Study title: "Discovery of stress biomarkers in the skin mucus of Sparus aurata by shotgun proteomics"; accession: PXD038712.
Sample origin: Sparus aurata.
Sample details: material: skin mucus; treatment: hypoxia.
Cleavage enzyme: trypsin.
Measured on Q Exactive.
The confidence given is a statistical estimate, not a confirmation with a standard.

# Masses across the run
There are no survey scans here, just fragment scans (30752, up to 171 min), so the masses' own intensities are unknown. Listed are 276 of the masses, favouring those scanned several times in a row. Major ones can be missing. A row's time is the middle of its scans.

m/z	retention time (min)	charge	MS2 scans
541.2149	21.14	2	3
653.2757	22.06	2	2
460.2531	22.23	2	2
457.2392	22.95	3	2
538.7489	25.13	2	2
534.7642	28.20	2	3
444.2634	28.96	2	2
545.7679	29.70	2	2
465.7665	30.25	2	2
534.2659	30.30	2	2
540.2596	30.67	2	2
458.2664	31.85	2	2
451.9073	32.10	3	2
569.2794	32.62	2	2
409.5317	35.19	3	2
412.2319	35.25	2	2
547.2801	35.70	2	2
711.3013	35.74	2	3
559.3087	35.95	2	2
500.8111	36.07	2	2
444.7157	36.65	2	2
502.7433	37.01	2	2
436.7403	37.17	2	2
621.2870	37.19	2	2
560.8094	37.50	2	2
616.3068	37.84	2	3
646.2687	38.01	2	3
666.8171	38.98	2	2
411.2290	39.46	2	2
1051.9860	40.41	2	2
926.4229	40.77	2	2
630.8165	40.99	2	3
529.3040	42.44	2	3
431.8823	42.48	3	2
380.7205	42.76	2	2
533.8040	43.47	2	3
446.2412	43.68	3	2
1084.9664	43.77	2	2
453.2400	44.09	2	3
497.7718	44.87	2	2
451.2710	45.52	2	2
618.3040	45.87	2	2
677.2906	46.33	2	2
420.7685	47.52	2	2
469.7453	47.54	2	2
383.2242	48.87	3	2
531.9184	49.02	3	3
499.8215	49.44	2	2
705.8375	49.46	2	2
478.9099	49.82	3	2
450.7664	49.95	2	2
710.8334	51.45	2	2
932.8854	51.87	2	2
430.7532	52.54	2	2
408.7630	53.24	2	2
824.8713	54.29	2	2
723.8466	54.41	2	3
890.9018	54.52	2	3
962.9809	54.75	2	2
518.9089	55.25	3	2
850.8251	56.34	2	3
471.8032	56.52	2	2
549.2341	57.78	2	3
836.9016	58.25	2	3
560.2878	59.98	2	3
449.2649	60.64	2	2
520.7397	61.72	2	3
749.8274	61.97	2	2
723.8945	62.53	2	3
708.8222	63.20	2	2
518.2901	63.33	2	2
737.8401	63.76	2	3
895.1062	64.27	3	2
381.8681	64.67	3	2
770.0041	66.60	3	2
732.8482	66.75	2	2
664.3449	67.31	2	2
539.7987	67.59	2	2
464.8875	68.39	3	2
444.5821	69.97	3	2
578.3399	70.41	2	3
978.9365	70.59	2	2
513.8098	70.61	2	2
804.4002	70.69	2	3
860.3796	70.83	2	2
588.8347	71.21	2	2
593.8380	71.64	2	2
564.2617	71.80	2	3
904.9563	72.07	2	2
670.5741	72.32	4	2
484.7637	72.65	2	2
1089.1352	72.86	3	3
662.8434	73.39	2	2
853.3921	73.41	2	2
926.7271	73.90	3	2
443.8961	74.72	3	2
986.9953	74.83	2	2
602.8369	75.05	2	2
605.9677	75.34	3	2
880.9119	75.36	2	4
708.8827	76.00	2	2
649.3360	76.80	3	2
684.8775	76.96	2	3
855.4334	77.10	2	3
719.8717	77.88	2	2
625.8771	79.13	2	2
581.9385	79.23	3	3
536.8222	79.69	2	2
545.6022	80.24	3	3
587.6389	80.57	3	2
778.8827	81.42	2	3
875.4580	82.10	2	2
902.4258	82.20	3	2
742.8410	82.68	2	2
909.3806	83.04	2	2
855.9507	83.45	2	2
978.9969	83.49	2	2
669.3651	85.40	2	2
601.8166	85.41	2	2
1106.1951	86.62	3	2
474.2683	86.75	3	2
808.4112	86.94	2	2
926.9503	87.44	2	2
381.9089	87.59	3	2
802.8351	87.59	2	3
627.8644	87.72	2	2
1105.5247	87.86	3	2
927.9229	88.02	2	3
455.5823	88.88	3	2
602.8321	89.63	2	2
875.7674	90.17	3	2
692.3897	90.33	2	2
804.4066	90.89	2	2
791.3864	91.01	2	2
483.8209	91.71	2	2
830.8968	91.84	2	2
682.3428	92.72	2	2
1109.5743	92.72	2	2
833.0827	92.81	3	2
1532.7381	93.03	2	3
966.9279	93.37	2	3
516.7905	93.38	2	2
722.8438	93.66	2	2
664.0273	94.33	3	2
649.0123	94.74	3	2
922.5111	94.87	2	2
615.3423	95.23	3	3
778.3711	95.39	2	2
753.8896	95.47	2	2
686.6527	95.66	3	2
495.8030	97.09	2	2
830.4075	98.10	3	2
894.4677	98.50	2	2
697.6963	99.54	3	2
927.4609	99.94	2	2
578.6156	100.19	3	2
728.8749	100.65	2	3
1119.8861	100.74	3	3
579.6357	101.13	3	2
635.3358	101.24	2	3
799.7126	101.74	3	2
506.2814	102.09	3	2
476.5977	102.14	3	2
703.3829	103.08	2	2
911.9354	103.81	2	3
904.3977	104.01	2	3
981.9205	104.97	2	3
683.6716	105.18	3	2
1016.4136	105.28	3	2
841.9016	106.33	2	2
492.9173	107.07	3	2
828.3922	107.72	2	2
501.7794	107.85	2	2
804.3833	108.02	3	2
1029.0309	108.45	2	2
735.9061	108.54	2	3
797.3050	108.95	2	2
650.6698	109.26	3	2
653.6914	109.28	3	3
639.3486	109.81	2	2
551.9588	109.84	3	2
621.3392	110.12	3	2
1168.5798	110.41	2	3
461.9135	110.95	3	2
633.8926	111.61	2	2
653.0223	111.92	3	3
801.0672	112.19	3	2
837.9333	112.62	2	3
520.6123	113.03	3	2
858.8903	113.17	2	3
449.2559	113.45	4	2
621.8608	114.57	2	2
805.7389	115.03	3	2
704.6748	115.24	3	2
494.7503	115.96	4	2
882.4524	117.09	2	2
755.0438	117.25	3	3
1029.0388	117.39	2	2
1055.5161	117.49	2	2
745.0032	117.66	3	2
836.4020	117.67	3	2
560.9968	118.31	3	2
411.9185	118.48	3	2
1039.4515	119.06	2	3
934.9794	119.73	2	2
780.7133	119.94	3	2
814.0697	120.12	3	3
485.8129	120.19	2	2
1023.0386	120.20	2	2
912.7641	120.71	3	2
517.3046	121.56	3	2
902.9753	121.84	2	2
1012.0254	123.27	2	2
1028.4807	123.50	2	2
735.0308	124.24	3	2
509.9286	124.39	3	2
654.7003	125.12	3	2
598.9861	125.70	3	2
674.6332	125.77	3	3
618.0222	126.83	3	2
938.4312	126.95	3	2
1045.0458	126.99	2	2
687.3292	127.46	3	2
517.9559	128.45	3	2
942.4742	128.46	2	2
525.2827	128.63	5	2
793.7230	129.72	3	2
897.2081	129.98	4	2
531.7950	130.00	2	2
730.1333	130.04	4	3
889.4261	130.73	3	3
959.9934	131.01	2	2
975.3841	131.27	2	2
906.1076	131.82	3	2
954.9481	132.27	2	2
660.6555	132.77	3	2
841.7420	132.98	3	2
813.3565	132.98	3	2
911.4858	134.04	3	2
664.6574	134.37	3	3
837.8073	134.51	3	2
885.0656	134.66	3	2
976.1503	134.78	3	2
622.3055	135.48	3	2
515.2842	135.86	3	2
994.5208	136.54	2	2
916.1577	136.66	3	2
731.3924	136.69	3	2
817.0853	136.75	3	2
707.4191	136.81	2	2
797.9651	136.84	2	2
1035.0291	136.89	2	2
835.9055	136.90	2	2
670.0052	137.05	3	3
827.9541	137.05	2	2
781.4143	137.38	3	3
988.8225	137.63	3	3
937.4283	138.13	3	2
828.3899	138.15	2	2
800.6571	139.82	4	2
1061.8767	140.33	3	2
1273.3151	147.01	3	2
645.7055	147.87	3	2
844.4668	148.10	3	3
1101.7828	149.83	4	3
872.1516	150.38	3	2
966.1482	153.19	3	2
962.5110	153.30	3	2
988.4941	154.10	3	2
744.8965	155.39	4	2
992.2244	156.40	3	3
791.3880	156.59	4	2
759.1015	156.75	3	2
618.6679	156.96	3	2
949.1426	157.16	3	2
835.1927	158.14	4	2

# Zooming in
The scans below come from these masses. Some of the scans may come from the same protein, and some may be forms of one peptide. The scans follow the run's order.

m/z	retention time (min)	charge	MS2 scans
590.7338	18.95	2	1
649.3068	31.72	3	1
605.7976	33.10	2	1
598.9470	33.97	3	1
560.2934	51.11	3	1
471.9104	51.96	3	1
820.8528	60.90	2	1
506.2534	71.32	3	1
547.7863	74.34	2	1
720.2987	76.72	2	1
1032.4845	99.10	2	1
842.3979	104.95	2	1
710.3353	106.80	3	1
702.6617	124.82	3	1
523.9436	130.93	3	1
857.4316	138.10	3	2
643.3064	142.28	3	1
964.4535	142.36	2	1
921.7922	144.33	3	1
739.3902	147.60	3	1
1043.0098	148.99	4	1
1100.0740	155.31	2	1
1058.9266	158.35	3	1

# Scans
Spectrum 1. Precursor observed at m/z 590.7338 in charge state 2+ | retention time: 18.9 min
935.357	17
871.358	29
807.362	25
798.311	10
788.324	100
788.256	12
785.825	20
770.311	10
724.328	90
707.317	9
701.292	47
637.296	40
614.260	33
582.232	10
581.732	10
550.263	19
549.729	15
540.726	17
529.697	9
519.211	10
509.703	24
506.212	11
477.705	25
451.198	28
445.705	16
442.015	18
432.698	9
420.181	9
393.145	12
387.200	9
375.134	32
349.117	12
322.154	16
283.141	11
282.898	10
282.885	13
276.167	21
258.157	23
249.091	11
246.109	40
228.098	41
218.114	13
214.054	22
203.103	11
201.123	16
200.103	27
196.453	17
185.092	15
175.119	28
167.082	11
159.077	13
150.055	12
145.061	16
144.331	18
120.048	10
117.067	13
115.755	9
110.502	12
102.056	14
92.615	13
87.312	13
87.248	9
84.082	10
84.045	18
Interpreted peaks: 175.119 = y1+ +R, 322.154 = y2+ +M(+15.99), 451.198 = y3+ +E, 614.260 = y4+ +Y, 701.292 = y5+ +S, 788.324 = y6+ +S, 935.357 = y7+ +M(+15.99), 145.061 = b2+ +SG, 246.109 = b3+ +T, 393.145 = b4+ +M(+15.99), 258.157 = y2-CH4SO+, 387.200 = y3-CH4SO+, 550.263 = y4-CH4SO+, 637.296 = y5-CH4SO+, 724.328 = y6-CH4SO+, 770.311 = y6-H2O+, 871.358 = y7-CH4SO+, 509.703 = y8-H2O++, 228.098 = b3-H2O+, 375.134 = b4-H2O+, 117.067 = a2+, 218.114 = a3+, 581.732 = precursor-H2O++, 84.045 = immonium E-H2O, 102.056 = immonium E, 582.232 = precursor-H2O++ M+1
Possible peptides: {"SGTM(+15.99)SSYEM(+15.99)R": "very high, 99%"}
Source protein: Calpain-1 catalytic subunit (CAPN1, A0A671V5F1)

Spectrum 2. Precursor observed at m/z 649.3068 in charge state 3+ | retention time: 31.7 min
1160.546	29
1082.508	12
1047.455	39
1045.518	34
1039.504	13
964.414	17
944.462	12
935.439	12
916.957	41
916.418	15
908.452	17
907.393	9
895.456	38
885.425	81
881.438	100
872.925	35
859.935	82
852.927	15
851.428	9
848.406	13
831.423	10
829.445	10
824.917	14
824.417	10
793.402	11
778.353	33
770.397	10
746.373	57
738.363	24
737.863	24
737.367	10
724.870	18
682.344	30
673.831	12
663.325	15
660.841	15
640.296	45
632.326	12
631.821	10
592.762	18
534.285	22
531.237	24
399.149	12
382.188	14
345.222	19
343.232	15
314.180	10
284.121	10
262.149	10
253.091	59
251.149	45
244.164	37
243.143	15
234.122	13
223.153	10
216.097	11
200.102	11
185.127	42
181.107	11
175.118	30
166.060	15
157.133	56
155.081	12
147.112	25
Interpreted peaks: 147.112 = y1+ +K, 534.285 = y6+, 663.325 = y7+ +E, 778.353 = y8+ +D, 907.393 = y9+ +E, 964.414 = y10+ +G, 531.237 = y11++ +P, 770.397 = b6+, 885.425 = b7+ +D, 1039.504 = b9+ +PG
Possible peptides: {"ILREEEDPGEDEGSATAK": "high, 90%"}
Source protein: NCK interacting protein with SH3 domain (NCKIPSD, A0A671YPU9)

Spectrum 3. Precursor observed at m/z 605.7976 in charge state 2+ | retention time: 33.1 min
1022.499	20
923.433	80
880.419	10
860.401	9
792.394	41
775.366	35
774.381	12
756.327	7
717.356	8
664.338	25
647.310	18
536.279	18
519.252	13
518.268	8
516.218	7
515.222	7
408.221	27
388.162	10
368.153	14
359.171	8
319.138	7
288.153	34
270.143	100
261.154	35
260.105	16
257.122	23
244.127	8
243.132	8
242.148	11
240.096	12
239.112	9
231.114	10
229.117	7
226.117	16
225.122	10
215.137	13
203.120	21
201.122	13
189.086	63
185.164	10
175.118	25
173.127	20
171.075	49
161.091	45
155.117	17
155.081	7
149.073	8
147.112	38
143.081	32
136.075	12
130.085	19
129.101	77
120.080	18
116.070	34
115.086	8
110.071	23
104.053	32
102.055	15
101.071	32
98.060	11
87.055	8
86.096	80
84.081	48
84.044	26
Interpreted peaks: 147.112 = y1+ +K, 261.154 = y2+ +N, 408.221 = y3+ +F, 536.279 = y4+ +Q, 664.338 = y5+ +Q, 792.394 = y6+ +Q, 923.433 = y7+ +M, 1022.499 = y8+ +V, 189.086 = b2+ +ST, 288.153 = b3+ +V, 129.101 = y1-H2O+, 130.085 = y1-NH3+, 244.127 = y2-NH3+, 518.268 = y4-H2O+, 519.252 = y4-NH3+, 647.310 = y5-NH3+, 775.366 = y6-NH3+, 171.075 = b2-H2O+, 270.143 = b3-H2O+, 161.091 = a2+, 173.127 = int TV-CO, 201.122 = int TV, 203.120 = int VM-CO, 231.114 = int VM, 257.122 = int QQ, 260.105 = int MQ, 359.171 = int VMQ, 388.162 = int MQQ, 516.218 = int MQQQ, 84.044 = immonium Q-NH3, 84.081 = immonium K-NH3, 87.055 = immonium N, 101.071 = immonium Q, 104.053 = immonium M, 120.080 = immonium F
Possible peptides: {"STVMQQQFNK": "very high, 99%"}
Source protein: Talin 1 (TLN1, A0A671YKN7)

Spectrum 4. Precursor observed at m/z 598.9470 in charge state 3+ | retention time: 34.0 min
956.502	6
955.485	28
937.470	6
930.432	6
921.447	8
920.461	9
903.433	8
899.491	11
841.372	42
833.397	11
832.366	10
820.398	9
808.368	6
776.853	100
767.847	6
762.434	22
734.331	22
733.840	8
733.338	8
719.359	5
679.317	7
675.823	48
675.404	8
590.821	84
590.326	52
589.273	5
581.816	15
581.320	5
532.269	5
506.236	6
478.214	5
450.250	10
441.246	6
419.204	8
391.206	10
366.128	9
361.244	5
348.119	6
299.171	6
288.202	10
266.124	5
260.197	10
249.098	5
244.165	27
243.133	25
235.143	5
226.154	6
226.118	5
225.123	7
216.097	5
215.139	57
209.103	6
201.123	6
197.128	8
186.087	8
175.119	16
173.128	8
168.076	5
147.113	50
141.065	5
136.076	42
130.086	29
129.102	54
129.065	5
Interpreted peaks: 175.119 = y1+ +R, 679.317 = y6+, 808.368 = y7+ +E, 532.269 = y9++ +RV, 675.823 = y12++ +GTE, 733.338 = y13++ +D, 776.853 = y14++ +S, 841.372 = y15++ +E, 243.133 = b2+ +LE, 767.847 = y14-H2O++, 832.366 = y15-H2O++, 225.123 = b2-H2O+, 215.139 = a2+, 733.840 = y13++ M+1
Possible peptides: {"LESDGTERVEGSMTQR": "very high, 99%"}
Source protein: Exocyst complex component 2 (EXOC2, A0A671VY31)

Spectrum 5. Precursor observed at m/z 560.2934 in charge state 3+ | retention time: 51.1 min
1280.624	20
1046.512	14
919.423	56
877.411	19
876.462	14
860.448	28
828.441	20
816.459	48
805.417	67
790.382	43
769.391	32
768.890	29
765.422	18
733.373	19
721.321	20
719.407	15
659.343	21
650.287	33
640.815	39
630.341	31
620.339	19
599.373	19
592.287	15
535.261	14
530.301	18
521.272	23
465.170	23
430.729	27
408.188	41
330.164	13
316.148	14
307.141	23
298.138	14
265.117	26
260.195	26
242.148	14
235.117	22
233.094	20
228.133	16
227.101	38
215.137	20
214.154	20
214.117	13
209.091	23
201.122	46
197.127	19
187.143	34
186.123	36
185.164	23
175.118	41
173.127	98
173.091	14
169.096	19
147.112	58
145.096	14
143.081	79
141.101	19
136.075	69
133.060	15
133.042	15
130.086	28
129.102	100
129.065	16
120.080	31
Interpreted peaks: 147.112 = y1+ +K, 260.195 = y2+ +L, 719.407 = y6+, 816.459 = y7+ +P, 1046.512 = y9+ +DD, 592.287 = y10++ +H, 1280.624 = y11+ +P, 640.815 = y11++, 733.373 = y13++ +GK, 768.890 = y14++ +A, 143.081 = b2+ +AA, 214.117 = b3+ +A, 129.102 = y1-H2O+, 130.086 = y1-NH3+, 186.123 = a3+, 465.170 = int PHDD, 769.391 = y14++ M+1
Possible peptides: {"AAAGKPHDDPSMLQLK": "very high, 99%"}
Source protein: Talin 1 (TLN1, A0A671YKN7)

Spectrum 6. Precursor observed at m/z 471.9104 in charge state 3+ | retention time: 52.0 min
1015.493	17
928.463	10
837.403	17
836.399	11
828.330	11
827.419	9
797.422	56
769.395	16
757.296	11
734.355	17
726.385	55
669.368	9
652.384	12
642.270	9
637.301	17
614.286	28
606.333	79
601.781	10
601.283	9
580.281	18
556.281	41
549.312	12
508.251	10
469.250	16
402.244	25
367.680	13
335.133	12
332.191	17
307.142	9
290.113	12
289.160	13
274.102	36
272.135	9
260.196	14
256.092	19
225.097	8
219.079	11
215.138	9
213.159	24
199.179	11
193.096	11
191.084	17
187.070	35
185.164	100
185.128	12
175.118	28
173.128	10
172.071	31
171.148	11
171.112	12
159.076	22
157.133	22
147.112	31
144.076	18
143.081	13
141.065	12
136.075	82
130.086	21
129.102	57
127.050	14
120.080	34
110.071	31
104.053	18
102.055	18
Interpreted peaks: 147.112 = y1+ +K, 332.191 = y3+ +NA, 469.250 = y4+ +H, 556.281 = y5+ +S, 669.368 = y6+ +I, 726.385 = y7+ +G, 797.422 = y8+ +A, 928.463 = y9+ +M, 1015.493 = y10+ +S, 508.251 = y10++, 601.283 = y12++ +GE, 213.159 = b2+ +VL, 129.102 = y1-H2O+, 130.086 = y1-NH3+, 185.164 = a2+, 256.092 = int GES-H2O, 274.102 = int GES, 290.113 = int SMA, 102.055 = immonium E, 104.053 = immonium M, 110.071 = immonium H, 601.781 = y12++ M+1
Possible peptides: {"VLGESMAGISHNAK": "very high, 99%"}
Source protein: Talin 1 (TLN1, A0A671YKN7)
Probable second peptide in the scan: NGYGFINR/2 at m/z 470.74, with 172.071 = b2+, 175.118 = y1+, 289.160 = y2+, 335.133 = b3+, 402.244 = y3+, 549.312 = y4+, 606.333 = y5+, 769.395 = y6+

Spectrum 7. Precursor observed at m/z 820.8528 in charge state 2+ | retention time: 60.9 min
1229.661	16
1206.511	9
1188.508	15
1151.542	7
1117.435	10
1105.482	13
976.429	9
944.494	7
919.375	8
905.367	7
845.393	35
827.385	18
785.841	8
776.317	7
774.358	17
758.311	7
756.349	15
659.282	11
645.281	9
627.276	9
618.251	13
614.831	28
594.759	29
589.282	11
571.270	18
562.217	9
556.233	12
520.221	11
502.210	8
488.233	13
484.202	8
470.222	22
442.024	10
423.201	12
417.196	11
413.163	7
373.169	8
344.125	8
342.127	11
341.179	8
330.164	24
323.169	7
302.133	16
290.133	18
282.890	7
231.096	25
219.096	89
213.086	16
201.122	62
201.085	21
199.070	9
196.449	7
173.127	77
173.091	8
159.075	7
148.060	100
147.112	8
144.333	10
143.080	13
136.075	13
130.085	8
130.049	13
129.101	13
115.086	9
Interpreted peaks: 148.060 = y1+ +E, 219.096 = y2+ +A, 290.133 = y3+ +A, 520.221 = y5+ +TE, 201.122 = b2+ +TV, 330.164 = b3+ +E, 417.196 = b4+ +S, 488.233 = b5+ +A, 589.282 = b6+ +T, 774.358 = b8+ +GQ, 845.393 = b9+ +A, 130.049 = y1-H2O+, 201.085 = y2-H2O+, 502.210 = y5-H2O+, 470.222 = b5-H2O+, 571.270 = b6-H2O+, 756.349 = b8-H2O+, 827.385 = b9-H2O+, 173.127 = a2+, 115.086 = int AA-CO, 143.080 = int AA, 159.075 = int SA, 173.091 = int AT, 213.086 = int ET-H2O, 231.096 = int ET, 302.133 = int TEA, 373.169 = int TEAA
Possible peptides: {"TVESATGQAM(+15.99)ETEAAE": "very high, 99%"}
Source protein: Proliferation-associated 2G4, b (pa2g4b, A0A671VN43)

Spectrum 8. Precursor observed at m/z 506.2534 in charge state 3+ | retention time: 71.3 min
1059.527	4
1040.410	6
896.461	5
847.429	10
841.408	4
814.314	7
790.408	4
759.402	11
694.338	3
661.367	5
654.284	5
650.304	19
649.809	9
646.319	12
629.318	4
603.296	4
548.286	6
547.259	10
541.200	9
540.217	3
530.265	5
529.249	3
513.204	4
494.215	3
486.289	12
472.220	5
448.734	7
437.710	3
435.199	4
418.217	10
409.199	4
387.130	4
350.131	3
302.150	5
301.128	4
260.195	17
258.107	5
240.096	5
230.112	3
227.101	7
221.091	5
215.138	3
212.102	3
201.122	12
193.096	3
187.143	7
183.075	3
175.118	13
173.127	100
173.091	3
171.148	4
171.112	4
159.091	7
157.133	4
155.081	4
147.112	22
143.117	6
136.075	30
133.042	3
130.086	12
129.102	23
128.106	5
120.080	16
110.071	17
Interpreted peaks: 147.112 = y1+ +K, 260.195 = y2+ +L, 486.289 = y4+ +PE, 646.319 = y5+ +C(+57.02), 759.402 = y6+ +I, 896.461 = y7+ +H, 448.734 = y7++, 1059.527 = y8+ +Y, 530.265 = y8++, 201.122 = b2+ +SL, 129.102 = y1-H2O+, 130.086 = y1-NH3+, 649.809 = y10-H2O++, 650.304 = y10-NH3++, 173.127 = a2+, 227.101 = int PE, 230.112 = int QE-CO, 240.096 = int QE-H2O, 258.107 = int QE, 301.128 = int YH, 387.130 = int C(+57.02)PE, 110.071 = immonium H, 133.042 = immonium C(cam), 136.075 = immonium Y
Possible peptides: {"SLQEYHIC(+57.02)PELK": "very high, 99%"}
Source protein: Phosphoglucomutase 1 (efcab7, A0A671W698)

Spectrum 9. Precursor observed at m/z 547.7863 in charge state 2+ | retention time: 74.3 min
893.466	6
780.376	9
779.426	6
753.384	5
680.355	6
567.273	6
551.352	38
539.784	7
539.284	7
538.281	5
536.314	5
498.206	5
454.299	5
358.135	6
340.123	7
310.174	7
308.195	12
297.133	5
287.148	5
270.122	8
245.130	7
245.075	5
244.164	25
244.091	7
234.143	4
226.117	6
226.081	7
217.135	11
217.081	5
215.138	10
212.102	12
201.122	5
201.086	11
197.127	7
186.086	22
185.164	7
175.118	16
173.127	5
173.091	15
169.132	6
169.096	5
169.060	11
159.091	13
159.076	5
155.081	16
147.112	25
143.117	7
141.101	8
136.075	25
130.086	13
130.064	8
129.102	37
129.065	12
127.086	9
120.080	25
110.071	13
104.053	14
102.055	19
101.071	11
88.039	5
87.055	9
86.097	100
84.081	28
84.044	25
Interpreted peaks: 147.112 = y1+ +K, 244.164 = y2+ +P, 454.299 = y4+ +PL, 551.352 = y5+ +P, 244.091 = b2+ +EN, 358.135 = b3+ +N, 129.102 = y1-H2O+, 130.086 = y1-NH3+, 226.081 = b2-H2O+, 340.123 = b3-H2O+, 102.055 = a1+, 308.195 = int PPL, 84.044 = immonium E-H2O, 84.081 = immonium K-NH3, 86.097 = immonium L/I, 87.055 = immonium N, 159.091 = immonium W
Possible peptides: {"ENNWPPLPK": "very high, 99%"}
Source protein: Secretory carrier-associated membrane protein (SCAMP2, A0A671X9Q5)

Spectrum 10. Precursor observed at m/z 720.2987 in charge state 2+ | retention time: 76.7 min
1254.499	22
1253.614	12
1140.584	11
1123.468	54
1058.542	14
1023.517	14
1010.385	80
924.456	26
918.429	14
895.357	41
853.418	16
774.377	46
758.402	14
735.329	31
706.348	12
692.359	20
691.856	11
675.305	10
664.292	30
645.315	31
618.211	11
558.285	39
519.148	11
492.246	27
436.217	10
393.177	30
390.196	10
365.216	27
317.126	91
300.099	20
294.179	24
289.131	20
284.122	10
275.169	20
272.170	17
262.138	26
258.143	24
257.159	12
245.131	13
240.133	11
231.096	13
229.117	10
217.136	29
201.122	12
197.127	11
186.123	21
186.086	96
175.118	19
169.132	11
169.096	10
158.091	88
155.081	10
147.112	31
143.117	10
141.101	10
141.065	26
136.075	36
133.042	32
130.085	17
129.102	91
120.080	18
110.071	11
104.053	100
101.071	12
Interpreted peaks: 147.112 = y1+ +K, 262.138 = y2+ +D, 393.177 = y3+ +M, 492.246 = y4+ +V, 664.292 = y6+ +GD, 735.329 = y7+ +A, 895.357 = y8+ +C(+57.02), 1010.385 = y9+ +D, 1123.468 = y10+ +L, 1254.499 = y11+ +M, 186.086 = b2+ +NA, 317.126 = b3+ +M, 129.102 = y1-H2O+, 130.085 = y1-NH3+, 300.099 = b3-NH3+, 158.091 = a2+, 289.131 = a3+, 201.122 = int LD-CO, 217.136 = int ML-CO, 229.117 = int LD, 245.131 = int ML, 104.053 = immonium M, 133.042 = immonium C(cam)
Possible peptides: {"NAMLDC(+57.02)AGDVMDK": "very high, 99%"}
Source protein: Talin 1 (TLN1, A0A671YKN7)
Probable second peptide in the scan: KVESC(+57.02)AVPPVAVC(+57.02)LSPADQK/3 at m/z 719.03, with 275.169 = y2+, 390.196 = y3+, 558.285 = y5+, 645.315 = y6+, 675.305 = b6+, 758.402 = y7+, 774.377 = b7+, 918.429 = y8+

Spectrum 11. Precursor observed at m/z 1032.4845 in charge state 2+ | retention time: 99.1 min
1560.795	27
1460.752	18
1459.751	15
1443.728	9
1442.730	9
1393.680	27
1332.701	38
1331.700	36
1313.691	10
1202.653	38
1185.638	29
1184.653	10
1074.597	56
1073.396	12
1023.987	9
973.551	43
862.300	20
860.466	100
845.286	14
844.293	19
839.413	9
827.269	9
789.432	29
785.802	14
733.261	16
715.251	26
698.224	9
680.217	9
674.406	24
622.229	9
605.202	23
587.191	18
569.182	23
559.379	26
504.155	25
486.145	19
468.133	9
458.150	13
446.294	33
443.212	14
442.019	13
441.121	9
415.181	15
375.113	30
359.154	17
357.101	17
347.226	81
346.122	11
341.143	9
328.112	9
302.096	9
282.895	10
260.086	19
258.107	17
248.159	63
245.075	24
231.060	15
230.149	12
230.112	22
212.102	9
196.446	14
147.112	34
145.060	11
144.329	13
Interpreted peaks: 147.112 = y1+ +K, 248.159 = y2+ +T, 347.226 = y3+ +V, 446.294 = y4+ +V, 559.379 = y5+ +L, 674.406 = y6+ +D, 789.432 = y7+ +D, 860.466 = y8+ +A, 973.551 = y9+ +I, 1074.597 = y10+ +T, 1202.653 = y11+ +Q, 1331.700 = y12+ +E, 1459.751 = y13+ +Q, 1560.795 = y14+ +T, 145.060 = b2+ +SG, 260.086 = b3+ +D, 375.113 = b4+ +D, 504.155 = b5+ +E, 605.202 = b6+ +T, 733.261 = b7+ +Q, 862.300 = b8+ +E, 230.149 = y2-H2O+, 1184.653 = y11-H2O+, 1185.638 = y11-NH3+, 1313.691 = y12-H2O+, 1442.730 = y13-NH3+, 357.101 = b4-H2O+, 486.145 = b5-H2O+, 587.191 = b6-H2O+, 715.251 = b7-H2O+, 844.293 = b8-H2O+, 1073.396 = b10-H2O+, 212.102 = int TQ-H2O, 230.112 = int TQ, 231.060 = int DD, 245.075 = int DE, 258.107 = int QE, 302.096 = int ADD, 328.112 = int DET-H2O, 341.143 = int ETQ-H2O, 346.122 = int DET, 359.154 = int ETQ, 415.181 = int IADD, 443.212 = int DDLV, 1332.701 = y12+ M+1, 1443.728 = y13-NH3+ M+1, 1460.752 = y13+ M+1
Possible peptides: {"SGDDETQEQTIADDLVVTK": "very high, 99%"}
Source protein: Proliferation-associated 2G4, b (pa2g4b, A0A671VN43)

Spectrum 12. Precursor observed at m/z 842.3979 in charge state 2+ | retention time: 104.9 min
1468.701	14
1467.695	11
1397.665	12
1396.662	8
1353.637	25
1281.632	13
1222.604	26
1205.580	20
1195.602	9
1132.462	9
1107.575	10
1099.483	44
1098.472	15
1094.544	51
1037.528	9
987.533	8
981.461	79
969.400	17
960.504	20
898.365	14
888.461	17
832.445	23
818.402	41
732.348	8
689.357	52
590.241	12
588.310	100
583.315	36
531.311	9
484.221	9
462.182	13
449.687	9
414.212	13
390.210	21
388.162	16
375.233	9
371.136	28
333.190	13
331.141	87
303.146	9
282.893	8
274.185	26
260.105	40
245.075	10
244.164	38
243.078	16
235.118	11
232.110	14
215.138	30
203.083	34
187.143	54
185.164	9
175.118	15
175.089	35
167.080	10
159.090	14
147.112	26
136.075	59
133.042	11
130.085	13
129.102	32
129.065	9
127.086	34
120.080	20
Interpreted peaks: 147.112 = y1+ +K, 333.190 = y2+ +W, 390.210 = y3+ +G, 588.310 = y5+ +PT, 689.357 = y6+ +T, 818.402 = y7+ +E, 981.461 = y8+ +Y, 1094.544 = y9+ +L, 1222.604 = y10+ +Q, 1353.637 = y11+ +M, 203.083 = b2+ +AM, 331.141 = b3+ +Q, 462.182 = b4+ +M, 590.241 = b5+ +Q, 129.102 = y1-H2O+, 130.085 = y1-NH3+, 1205.580 = y10-NH3+, 732.348 = y12-H2O++, 175.089 = a2+, 303.146 = a3+, 232.110 = int MQ-CO, 260.105 = int MQ, 388.162 = int QMQ, 136.075 = immonium Y, 159.090 = immonium W
Possible peptides: {"AMQMQLYETPTGWK": "very high, 99%"}
Source protein: Phosphoglucomutase 1 (efcab7, A0A671W698)

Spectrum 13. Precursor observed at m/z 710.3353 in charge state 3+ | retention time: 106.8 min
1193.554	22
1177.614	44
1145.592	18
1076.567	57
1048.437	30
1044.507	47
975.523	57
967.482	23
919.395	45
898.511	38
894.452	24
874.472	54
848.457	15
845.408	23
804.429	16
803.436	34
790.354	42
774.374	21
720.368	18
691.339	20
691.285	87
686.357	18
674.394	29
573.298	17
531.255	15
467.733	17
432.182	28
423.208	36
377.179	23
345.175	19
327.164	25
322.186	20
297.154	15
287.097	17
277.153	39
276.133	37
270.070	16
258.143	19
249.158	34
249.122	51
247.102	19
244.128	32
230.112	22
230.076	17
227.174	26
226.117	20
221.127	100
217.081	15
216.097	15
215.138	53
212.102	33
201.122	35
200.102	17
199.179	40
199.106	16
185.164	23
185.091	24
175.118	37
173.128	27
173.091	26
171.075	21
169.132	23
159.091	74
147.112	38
Interpreted peaks: 247.102 = y2+ +NN, 432.182 = y4+ +QG, 249.122 = b2+ +TF, 377.179 = b3+ +Q, 691.339 = b7+, 230.076 = y2-NH3+, 287.097 = y3-NH3+, 531.255 = b5-H2O+, 774.374 = b8-H2O+, 845.408 = b9-H2O+, 221.127 = a2+
Possible peptides: {"TFQTAAATAATSAAQGTFQGNN": "low, 60%"}
Source protein: Secretory carrier-associated membrane protein (SCAMP2, A0A671X9Q5), if the peptide is right

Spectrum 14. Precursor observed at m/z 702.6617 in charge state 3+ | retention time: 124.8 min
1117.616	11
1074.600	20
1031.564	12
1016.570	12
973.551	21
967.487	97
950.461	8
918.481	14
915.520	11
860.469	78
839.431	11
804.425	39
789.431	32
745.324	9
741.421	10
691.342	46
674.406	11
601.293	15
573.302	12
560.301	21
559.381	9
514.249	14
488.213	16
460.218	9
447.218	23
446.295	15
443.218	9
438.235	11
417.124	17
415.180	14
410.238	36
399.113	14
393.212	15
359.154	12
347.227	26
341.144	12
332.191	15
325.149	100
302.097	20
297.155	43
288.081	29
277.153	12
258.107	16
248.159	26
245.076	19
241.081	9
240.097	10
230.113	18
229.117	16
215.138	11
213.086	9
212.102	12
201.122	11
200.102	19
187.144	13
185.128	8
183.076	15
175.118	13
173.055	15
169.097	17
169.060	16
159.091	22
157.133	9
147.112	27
Compared with scan 11, this peptide measures about 42.01 Da heavier. Shared peaks include scan 11's y3+, y4+, y5+, y6+, y7+, y8+, y9+ and y10+. Shifted by that mass: that scan's b3+ to 302.097, b4+ to 417.124.
Interpreted peaks: 147.112 = y1+ +K, 248.159 = y2+ +T, 347.227 = y3+ +V, 446.295 = y4+ +V, 559.381 = y5+ +L, 674.406 = y6+ +D, 789.431 = y7+ +D, 860.469 = y8+ +A, 973.551 = y9+ +I, 1074.600 = y10+ +T, 302.097 = b3+ +(+42.01)-SGD, 417.124 = b4+ +D, 215.138 = y4-NH3++, 169.060 = b2-H2O+, 399.113 = b4-H2O+, 288.081 = int GDD, 341.144 = int ETQ-H2O, 359.154 = int ETQ, 415.180 = int IADD
Possible peptides: {"(+42.01)-SGDDETQEQTIADDLVVTK": "very high, 99%"}
Source protein: Proliferation-associated 2G4, b (pa2g4b, A0A671VN43)

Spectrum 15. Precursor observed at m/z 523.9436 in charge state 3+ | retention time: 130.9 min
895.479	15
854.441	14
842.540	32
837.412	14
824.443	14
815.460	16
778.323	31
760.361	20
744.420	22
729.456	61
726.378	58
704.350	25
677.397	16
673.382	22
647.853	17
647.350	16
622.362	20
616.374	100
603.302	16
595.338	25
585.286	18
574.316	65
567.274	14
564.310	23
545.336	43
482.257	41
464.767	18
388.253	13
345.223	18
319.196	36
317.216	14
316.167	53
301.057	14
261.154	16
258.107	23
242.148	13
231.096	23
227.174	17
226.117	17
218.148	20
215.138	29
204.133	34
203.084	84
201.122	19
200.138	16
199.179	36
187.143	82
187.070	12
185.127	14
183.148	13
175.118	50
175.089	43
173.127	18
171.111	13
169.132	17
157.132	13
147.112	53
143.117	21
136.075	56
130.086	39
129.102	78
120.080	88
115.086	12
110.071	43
Interpreted peaks: 147.112 = y1+ +K, 218.148 = y2+ +A, 319.196 = y3+ +T, 482.257 = y4+ +Y, 595.338 = y5+ +L, 726.378 = y6+ +M, 854.441 = y7+ +Q, 215.138 = b2+ +TL, 129.102 = y1-H2O+, 130.086 = y1-NH3+, 200.138 = y2-H2O+, 201.122 = y2-NH3+, 837.412 = y7-NH3+, 585.286 = b6-H2O+, 187.143 = a2+, 136.075 = immonium Y
Possible peptides: {"TLTESALQMLYTAK": "very high, 99%"}
Source protein: Talin 1 (TLN1, A0A671YKN7)
Probable second peptide in the scan: KHGSVIMAAVGEAIGK/3 at m/z 523.29, with 204.133 = y2+, 317.216 = y3+, 388.253 = y4+, 574.316 = y6+, 622.362 = b6+, 673.382 = y7+, 744.420 = y8+, 815.460 = y9+, 824.443 = b8+, 895.479 = b9+

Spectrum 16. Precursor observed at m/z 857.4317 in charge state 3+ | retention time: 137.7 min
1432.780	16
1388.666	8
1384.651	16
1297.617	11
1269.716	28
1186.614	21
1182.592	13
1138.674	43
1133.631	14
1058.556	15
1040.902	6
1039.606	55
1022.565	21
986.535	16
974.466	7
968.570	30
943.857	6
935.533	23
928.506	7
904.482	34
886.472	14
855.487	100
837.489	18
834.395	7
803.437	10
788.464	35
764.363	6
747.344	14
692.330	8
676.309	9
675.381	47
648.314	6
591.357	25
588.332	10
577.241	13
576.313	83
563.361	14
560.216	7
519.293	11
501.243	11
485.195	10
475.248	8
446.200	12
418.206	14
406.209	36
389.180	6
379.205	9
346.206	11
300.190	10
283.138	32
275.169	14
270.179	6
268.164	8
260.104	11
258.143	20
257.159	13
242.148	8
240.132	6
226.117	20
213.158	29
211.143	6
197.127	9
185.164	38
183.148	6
Interpreted peaks: 275.169 = y2+ +QK, 406.209 = y3+ +M, 519.293 = y4+ +L, 576.313 = y5+ +G, 675.381 = y6+ +V, 788.464 = y7+ +L, 935.533 = y8+ +F, 1022.565 = y9+ +S, 1182.592 = y10+ +C(+57.02), 1297.617 = y11+ +D, 1384.651 = y12+ +S, 213.158 = b2+ +LV, 591.357 = b5+ +LQH, 803.437 = b7+ +PD, 904.482 = b8+ +T, 1058.556 = b10+ +PG, 1186.614 = b11+ +Q, 1388.666 = b13+ +SD, 257.159 = y2-H2O+, 258.143 = y2-NH3+, 389.180 = y3-NH3+, 886.472 = b8-H2O+, 185.164 = a2+, 563.361 = a5+, 242.148 = int LQ, 260.104 = int MQ, 270.179 = int LVG, 283.138 = int PGQ, 379.205 = int LQH, 485.195 = int PGQSD
Possible peptides: {"LVLQHPDTPGQSDC(+57.02)SFLVGLMQK": "very high, 99%"}
Source protein: Calpain-1 catalytic subunit (CAPN1, A0A671V5F1)

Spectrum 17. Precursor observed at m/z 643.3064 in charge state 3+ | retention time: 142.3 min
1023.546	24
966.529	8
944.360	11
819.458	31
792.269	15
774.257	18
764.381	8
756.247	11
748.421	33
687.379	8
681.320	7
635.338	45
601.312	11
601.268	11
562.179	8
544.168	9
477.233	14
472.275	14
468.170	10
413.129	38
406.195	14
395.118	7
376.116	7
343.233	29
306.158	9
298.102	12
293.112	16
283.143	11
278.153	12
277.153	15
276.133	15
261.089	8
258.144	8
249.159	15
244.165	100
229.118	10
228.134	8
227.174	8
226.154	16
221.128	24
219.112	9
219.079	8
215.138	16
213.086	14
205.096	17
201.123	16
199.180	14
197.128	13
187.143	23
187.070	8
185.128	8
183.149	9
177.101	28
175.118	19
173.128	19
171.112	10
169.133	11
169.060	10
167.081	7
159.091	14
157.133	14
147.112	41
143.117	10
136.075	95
Interpreted peaks: 147.112 = y1+ +K, 244.165 = y2+ +P, 343.233 = y3+ +V, 472.275 = y4+ +E, 635.338 = y5+ +Y, 748.421 = y6+ +L, 819.458 = y7+ +A, 966.529 = y8+ +F, 1023.546 = y9+ +G, 187.070 = b2+ +EG, 562.179 = b5+ +EDM, 792.269 = b7+ +ET, 226.154 = y2-H2O+, 169.060 = b2-H2O+, 298.102 = b3-H2O+, 413.129 = b4-H2O+, 544.168 = b5-H2O+, 774.257 = b7-H2O+, 944.360 = b9-H2O+, 143.117 = int IG-CO, 157.133 = int AL-CO, 169.133 = int VP-CO, 171.112 = int IG, 177.101 = int GF-CO, 185.128 = int AL, 187.143 = int TI-CO, 197.128 = int VP, 201.123 = int EV-CO, 205.096 = int GF, 215.138 = int TI, 219.112 = int FA, 229.118 = int EV, 249.159 = int LY-CO, 261.089 = int ME, 276.133 = int GFA, 277.153 = int LY, 293.112 = int YE, 376.116 = int EDM, 406.195 = int LYE, 477.233 = int ALYE, 136.075 = immonium Y
Possible peptides: {"EGEDMETIGFALYEVPK": "very high, 99%"}
Source protein: Calpain-1 catalytic subunit (CAPN1, A0A671V5F1)

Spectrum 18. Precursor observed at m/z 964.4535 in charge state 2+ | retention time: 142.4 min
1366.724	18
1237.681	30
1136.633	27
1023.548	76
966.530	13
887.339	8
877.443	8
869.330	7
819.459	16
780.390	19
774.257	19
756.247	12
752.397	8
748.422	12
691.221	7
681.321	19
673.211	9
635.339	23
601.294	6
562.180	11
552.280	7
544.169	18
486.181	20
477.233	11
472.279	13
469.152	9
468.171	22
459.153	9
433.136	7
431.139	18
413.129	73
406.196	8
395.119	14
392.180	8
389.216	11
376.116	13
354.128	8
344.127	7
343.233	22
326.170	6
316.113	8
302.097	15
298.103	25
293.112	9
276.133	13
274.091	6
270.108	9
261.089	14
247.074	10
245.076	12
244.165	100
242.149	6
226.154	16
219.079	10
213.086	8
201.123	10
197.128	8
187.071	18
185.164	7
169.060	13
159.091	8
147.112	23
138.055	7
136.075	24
The same neutral mass as scan 17, in a different charge state and at about the same time. Recurring here: that scan's y2+, y3+, y4+, y5+, y6+, y7+, y8+ and y9+.
Interpreted peaks: 147.112 = y1+ +K, 244.165 = y2+ +P, 343.233 = y3+ +V, 472.279 = y4+ +E, 635.339 = y5+ +Y, 748.422 = y6+ +L, 819.459 = y7+ +A, 966.530 = y8+ +F, 1023.548 = y9+ +G, 1136.633 = y10+ +I, 1237.681 = y11+ +T, 1366.724 = y12+ +E, 187.071 = b2+ +EG, 316.113 = b3+ +E, 431.139 = b4+ +D, 562.180 = b5+ +M, 691.221 = b6+ +E, 226.154 = y2-H2O+, 169.060 = b2-H2O+, 298.103 = b3-H2O+, 413.129 = b4-H2O+, 544.169 = b5-H2O+, 673.211 = b6-H2O+, 774.257 = b7-H2O+, 887.339 = b8-H2O+, 197.128 = int VP, 219.079 = int DM-CO, 245.076 = int ED, 247.074 = int DM, 261.089 = int ME, 276.133 = int GFA, 293.112 = int YE, 302.097 = int GED, 326.170 = int EVP, 376.116 = int EDM, 389.216 = int IGFA, 392.180 = int YEV, 406.196 = int LYE, 433.136 = int GEDM, 477.233 = int ALYE, 136.075 = immonium Y
Possible peptides: {"EGEDMETIGFALYEVPK": "very high, 99%"}
Source protein: Calpain-1 catalytic subunit (CAPN1, A0A671V5F1)

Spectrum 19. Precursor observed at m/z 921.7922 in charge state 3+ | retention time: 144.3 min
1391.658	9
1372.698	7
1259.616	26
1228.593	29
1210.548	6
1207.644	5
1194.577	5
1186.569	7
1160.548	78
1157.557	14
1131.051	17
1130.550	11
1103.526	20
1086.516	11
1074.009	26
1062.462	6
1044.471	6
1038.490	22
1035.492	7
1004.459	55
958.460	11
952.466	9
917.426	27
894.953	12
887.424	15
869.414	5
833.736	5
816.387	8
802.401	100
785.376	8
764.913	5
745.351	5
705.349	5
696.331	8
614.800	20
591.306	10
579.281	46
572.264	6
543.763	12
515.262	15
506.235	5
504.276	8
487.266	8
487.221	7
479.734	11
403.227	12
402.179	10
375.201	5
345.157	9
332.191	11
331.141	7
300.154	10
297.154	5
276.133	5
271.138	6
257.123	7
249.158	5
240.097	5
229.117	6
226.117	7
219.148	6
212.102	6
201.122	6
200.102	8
Interpreted peaks: 332.191 = y3+ +GQK, 403.227 = y4+ +A, 504.276 = y5+ +T, 591.306 = y6+ +S, 705.349 = y7+ +N, 802.401 = y8+ +P, 917.426 = y9+ +D, 1004.459 = y10+ +S, 1103.526 = y11+ +V, 1160.548 = y12+ +G, 1259.616 = y13+ +V, 1372.698 = y14+ +L, 345.157 = b3+ +ALC(+57.02), 402.179 = b4+ +G, 515.262 = b5+ +L, 745.351 = b7+ +TE, 816.387 = b8+ +A, 887.424 = b9+ +A, 958.460 = b10+ +A, 1086.516 = b11+ +Q, 1157.557 = b12+ +A, 1228.593 = b13+ +A, 1391.658 = b14+ +Y, 785.376 = y8-NH3+, 572.264 = y12-NH3++, 869.414 = b9-H2O+, 487.266 = a5+, 200.102 = int AQ, 212.102 = int PN, 257.123 = int AGQ, 271.138 = int AAQ, 331.141 = int LC(+57.02)G
Possible peptides: {"ALC(+57.02)GLTEAAAQAAYLVGVSDPNSTAGQK": "very high, 99%"}
Source protein: Talin 1 (TLN1, A0A671YKN7)

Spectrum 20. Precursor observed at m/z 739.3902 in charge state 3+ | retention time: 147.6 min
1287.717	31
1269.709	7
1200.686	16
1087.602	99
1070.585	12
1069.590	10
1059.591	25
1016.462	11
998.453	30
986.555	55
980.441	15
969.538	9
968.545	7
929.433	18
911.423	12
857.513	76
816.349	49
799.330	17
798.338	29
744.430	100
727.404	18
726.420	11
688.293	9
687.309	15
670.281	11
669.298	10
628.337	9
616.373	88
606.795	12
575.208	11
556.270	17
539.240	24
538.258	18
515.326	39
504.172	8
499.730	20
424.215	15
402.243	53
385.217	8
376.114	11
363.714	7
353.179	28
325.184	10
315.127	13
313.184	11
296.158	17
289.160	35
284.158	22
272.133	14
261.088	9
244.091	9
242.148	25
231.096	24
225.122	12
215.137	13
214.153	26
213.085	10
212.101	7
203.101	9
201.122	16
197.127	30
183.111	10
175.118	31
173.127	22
Interpreted peaks: 175.118 = y1+ +R, 289.160 = y2+ +N, 402.243 = y3+ +L, 515.326 = y4+ +I, 616.373 = y5+ +T, 744.430 = y6+ +Q, 857.513 = y7+ +L, 986.555 = y8+ +E, 1087.602 = y9+ +T, 1200.686 = y10+ +I, 1287.717 = y11+ +S, 242.148 = b2+ +QL, 313.184 = b3+ +A, 556.270 = b6+ +GAD, 687.309 = b7+ +M, 816.349 = b8+ +E, 929.433 = b9+ +I, 1016.462 = b10+ +S, 272.133 = y2-NH3+, 385.217 = y3-NH3+, 726.420 = y6-H2O+, 727.404 = y6-NH3+, 363.714 = y6-H2O++, 968.545 = y8-H2O+, 1069.590 = y9-H2O+, 1070.585 = y9-NH3+, 1269.709 = y11-H2O+, 225.122 = b2-NH3+, 296.158 = b3-NH3+, 353.179 = b4-NH3+, 424.215 = b5-NH3+, 538.258 = b6-H2O+, 539.240 = b6-NH3+, 669.298 = b7-H2O+, 670.281 = b7-NH3+, 798.338 = b8-H2O+, 799.330 = b8-NH3+, 911.423 = b9-H2O+, 998.453 = b10-H2O+, 214.153 = a2+, 173.127 = int IS-CO, 183.111 = int IS-H2O, 197.127 = int IT-H2O, 201.122 = int IS, 203.101 = int TE-CO, 213.085 = int TE-H2O, 215.137 = int IT, 231.096 = int TE, 244.091 = int GAD, 261.088 = int ME, 315.127 = int AGAD, 376.114 = int DME
Possible peptides: {"QLAGADMEISITELQTILNR": "very high, 99%"}
Source protein: Calpain-1 catalytic subunit (CAPN1, A0A671V5F1)

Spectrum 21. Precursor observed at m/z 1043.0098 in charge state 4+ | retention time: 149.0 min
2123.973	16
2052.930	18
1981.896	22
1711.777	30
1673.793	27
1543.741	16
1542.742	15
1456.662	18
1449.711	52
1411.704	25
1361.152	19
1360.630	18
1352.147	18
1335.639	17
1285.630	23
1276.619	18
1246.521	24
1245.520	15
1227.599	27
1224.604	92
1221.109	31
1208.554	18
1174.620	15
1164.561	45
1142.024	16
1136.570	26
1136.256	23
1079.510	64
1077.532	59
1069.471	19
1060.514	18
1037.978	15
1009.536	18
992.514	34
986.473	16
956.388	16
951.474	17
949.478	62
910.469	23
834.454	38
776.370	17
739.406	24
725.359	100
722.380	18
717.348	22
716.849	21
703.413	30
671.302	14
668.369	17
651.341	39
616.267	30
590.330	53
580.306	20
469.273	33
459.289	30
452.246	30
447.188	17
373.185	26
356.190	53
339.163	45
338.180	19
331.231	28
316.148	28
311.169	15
Interpreted peaks: 331.231 = y3+ +LAK, 459.289 = y4+ +Q, 590.330 = y5+ +M, 703.413 = y6+ +L, 834.454 = y7+ +M, 949.478 = y8+ +D, 1077.532 = y9+ +Q, 1224.604 = y10+ +F, 1449.711 = y12+ +PQ, 725.359 = y12++, 356.190 = b3+ +QNL, 469.273 = b4+ +L, 668.369 = b6+ +QA, 739.406 = b7+ +A, 910.469 = b9+ +GN, 1009.536 = b10+ +V, 1060.514 = y9-NH3+, 716.849 = y12-NH3++, 338.180 = b3-H2O+, 339.163 = b3-NH3+, 452.246 = b4-NH3+, 580.306 = b5-NH3+, 651.341 = b6-NH3+, 722.380 = b7-NH3+, 992.514 = b10-NH3+, 1352.147 = b27-NH3++, 373.185 = int PQF, 616.267 = int PQFQD, 717.348 = y12-NH3++ M+1
Possible peptides: {"QNLLQAAGNVGQASGELLSHIGETDTDPQFQDMLMQLAK": "high, 90%"}
Source protein: Talin 1 (TLN1, A0A671YKN7)

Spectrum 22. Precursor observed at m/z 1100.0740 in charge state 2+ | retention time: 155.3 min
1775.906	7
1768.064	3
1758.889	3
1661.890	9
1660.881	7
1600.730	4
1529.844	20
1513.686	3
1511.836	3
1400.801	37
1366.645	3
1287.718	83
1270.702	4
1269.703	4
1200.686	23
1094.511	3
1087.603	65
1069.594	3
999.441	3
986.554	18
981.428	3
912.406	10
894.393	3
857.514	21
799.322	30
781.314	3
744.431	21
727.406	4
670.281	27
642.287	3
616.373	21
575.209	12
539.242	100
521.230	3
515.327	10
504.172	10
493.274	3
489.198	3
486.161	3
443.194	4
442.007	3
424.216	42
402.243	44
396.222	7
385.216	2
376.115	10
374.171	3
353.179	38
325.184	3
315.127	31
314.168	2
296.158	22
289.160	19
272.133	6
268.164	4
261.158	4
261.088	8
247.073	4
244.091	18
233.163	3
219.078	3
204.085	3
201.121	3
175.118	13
Compared with scan 20, the neutral mass is about 17.02 Da lighter. Shared peaks include scan 20's y4+, y5+, y6+, y7+, y8+, y9+, y10+ and y11+. Shifted by that mass: scan 20's b6+ to 539.242, b7+ to 670.281, b8+ to 799.322, b9+ to 912.406, b10+ to 999.441.
Interpreted peaks: 175.118 = y1+ +R, 289.160 = y2+ +N, 402.243 = y3+ +L, 515.327 = y4+ +I, 616.373 = y5+ +T, 744.431 = y6+ +Q, 857.514 = y7+ +L, 986.554 = y8+ +E, 1087.603 = y9+ +T, 1200.686 = y10+ +I, 1287.718 = y11+ +S, 1400.801 = y12+ +I, 1529.844 = y13+ +E, 1660.881 = y14+ +M, 1775.906 = y15+ +D, 296.158 = b3+ +(-17.03)-QLA, 353.179 = b4+ +G, 424.216 = b5+ +A, 539.242 = b6+ +D, 670.281 = b7+ +M, 799.322 = b8+ +E, 912.406 = b9+ +I, 999.441 = b10+ +S, 272.133 = y2-NH3+, 385.216 = y3-NH3+, 727.406 = y6-NH3+, 1069.594 = y9-H2O+, 1269.703 = y11-H2O+, 1270.702 = y11-NH3+, 1511.836 = y13-H2O+, 1758.889 = y15-NH3+, 521.230 = b6-H2O+, 781.314 = b8-H2O+, 894.393 = b9-H2O+, 981.428 = b10-H2O+, 1094.511 = b11-H2O+, 268.164 = a3+, 325.184 = a4+, 396.222 = a5+, 642.287 = a7+, 201.121 = int IS, 219.078 = int DM-CO, 244.091 = int GAD, 247.073 = int DM, 261.088 = int ME, 315.127 = int AGAD, 374.171 = int MEI, 376.115 = int DME, 489.198 = int DMEI, 1661.890 = y14+ M+1
Possible peptides: {"(-17.03)-QLAGADMEISITELQTILNR": "very high, 99%"}
Source protein: Calpain-1 catalytic subunit (CAPN1, A0A671V5F1)

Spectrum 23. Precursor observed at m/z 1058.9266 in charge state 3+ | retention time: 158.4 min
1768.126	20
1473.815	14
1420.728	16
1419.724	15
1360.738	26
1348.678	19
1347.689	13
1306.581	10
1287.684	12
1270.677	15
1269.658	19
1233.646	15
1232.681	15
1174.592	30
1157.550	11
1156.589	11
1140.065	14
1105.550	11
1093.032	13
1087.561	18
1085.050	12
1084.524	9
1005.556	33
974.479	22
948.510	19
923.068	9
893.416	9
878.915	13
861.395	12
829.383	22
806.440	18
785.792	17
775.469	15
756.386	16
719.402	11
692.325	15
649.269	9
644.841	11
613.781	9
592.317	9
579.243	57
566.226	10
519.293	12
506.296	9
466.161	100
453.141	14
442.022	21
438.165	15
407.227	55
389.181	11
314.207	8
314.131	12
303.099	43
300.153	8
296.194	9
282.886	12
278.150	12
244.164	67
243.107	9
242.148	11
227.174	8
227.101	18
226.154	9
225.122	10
Interpreted peaks: 244.164 = y2+ +PK, 407.227 = y3+ +Y, 506.296 = y4+ +V, 775.469 = y7+ +GLV, 1005.556 = y9+ +TE, 1232.681 = y11+ +NI, 1360.738 = y12+ +Q, 1473.815 = y13+ +L, 314.207 = b3+ +ISL, 1174.592 = b11+, 1287.684 = b12+ +I, 226.154 = y2-H2O+, 296.194 = b3-H2O+, 756.386 = b7-H2O+, 1156.589 = b11-H2O+, 1269.658 = b12-H2O+, 300.153 = int ADI, 314.131 = int PES
Possible peptides: {"ISLPESFLTADIILSTLQNITEGLVVYPK": "high, 90%"}
Source protein: Adenylosuccinate lyase (ADSL, A0A671WJR6)

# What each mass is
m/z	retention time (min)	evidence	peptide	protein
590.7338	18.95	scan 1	SGTM(+15.99)SSYEM(+15.99)R	CAPN1
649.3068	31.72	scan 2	ILREEEDPGEDEGSATAK	NCKIPSD
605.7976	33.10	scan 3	STVMQQQFNK	TLN1
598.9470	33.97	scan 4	LESDGTERVEGSMTQR	EXOC2
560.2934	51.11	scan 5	AAAGKPHDDPSMLQLK	TLN1
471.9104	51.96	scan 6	VLGESMAGISHNAK	TLN1
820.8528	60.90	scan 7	TVESATGQAM(+15.99)ETEAAE	pa2g4b
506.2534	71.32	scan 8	SLQEYHIC(+57.02)PELK	efcab7
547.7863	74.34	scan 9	ENNWPPLPK	SCAMP2
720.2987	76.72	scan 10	NAMLDC(+57.02)AGDVMDK	TLN1
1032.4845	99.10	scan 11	SGDDETQEQTIADDLVVTK	pa2g4b
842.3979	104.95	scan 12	AMQMQLYETPTGWK	efcab7
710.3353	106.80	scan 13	TFQTAAATAATSAAQGTFQGNN (uncertain)	SCAMP2, if the peptide is right
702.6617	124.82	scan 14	(+42.01)-SGDDETQEQTIADDLVVTK	pa2g4b
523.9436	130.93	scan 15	TLTESALQMLYTAK	TLN1
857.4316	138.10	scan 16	LVLQHPDTPGQSDC(+57.02)SFLVGLMQK	CAPN1
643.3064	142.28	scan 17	EGEDMETIGFALYEVPK	CAPN1
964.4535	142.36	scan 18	EGEDMETIGFALYEVPK	CAPN1
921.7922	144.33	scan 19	ALC(+57.02)GLTEAAAQAAYLVGVSDPNSTAGQK	TLN1
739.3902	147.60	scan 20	QLAGADMEISITELQTILNR	CAPN1
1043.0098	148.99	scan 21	QNLLQAAGNVGQASGELLSHIGETDTDPQFQDMLMQLAK	TLN1
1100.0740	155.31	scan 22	(-17.03)-QLAGADMEISITELQTILNR	CAPN1
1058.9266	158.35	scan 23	ISLPESFLTADIILSTLQNITEGLVVYPK	ADSL

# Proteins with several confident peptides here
- Scans 1, 16, 17, 18, 20 and 22: 4 peptides of Calpain-1 catalytic subunit (CAPN1, A0A671V5F1). These scans cover residues 395-417, 425-441, 544-563 and 623-632 of its 705 residues.
- Scans 3, 5, 6, 10, 15, 19 and 21: 7 peptides of Talin 1 (TLN1, A0A671YKN7). These scans cover residues 429-438, 635-673, 1148-1160, 1401-1414, 1431-1458, 1739-1752 and 2071-2086 of its 2514 residues.
- Scans 7, 11 and 14: 2 peptides of Proliferation-associated 2G4, b (pa2g4b, A0A671VN43). These scans cover residues 2-20 and 377-392 of its 392 residues.
- Scans 8 and 12: 2 peptides of Phosphoglucomutase 1 (efcab7, A0A671W698). These scans cover residues 213-224 and 406-419 of its 621 residues.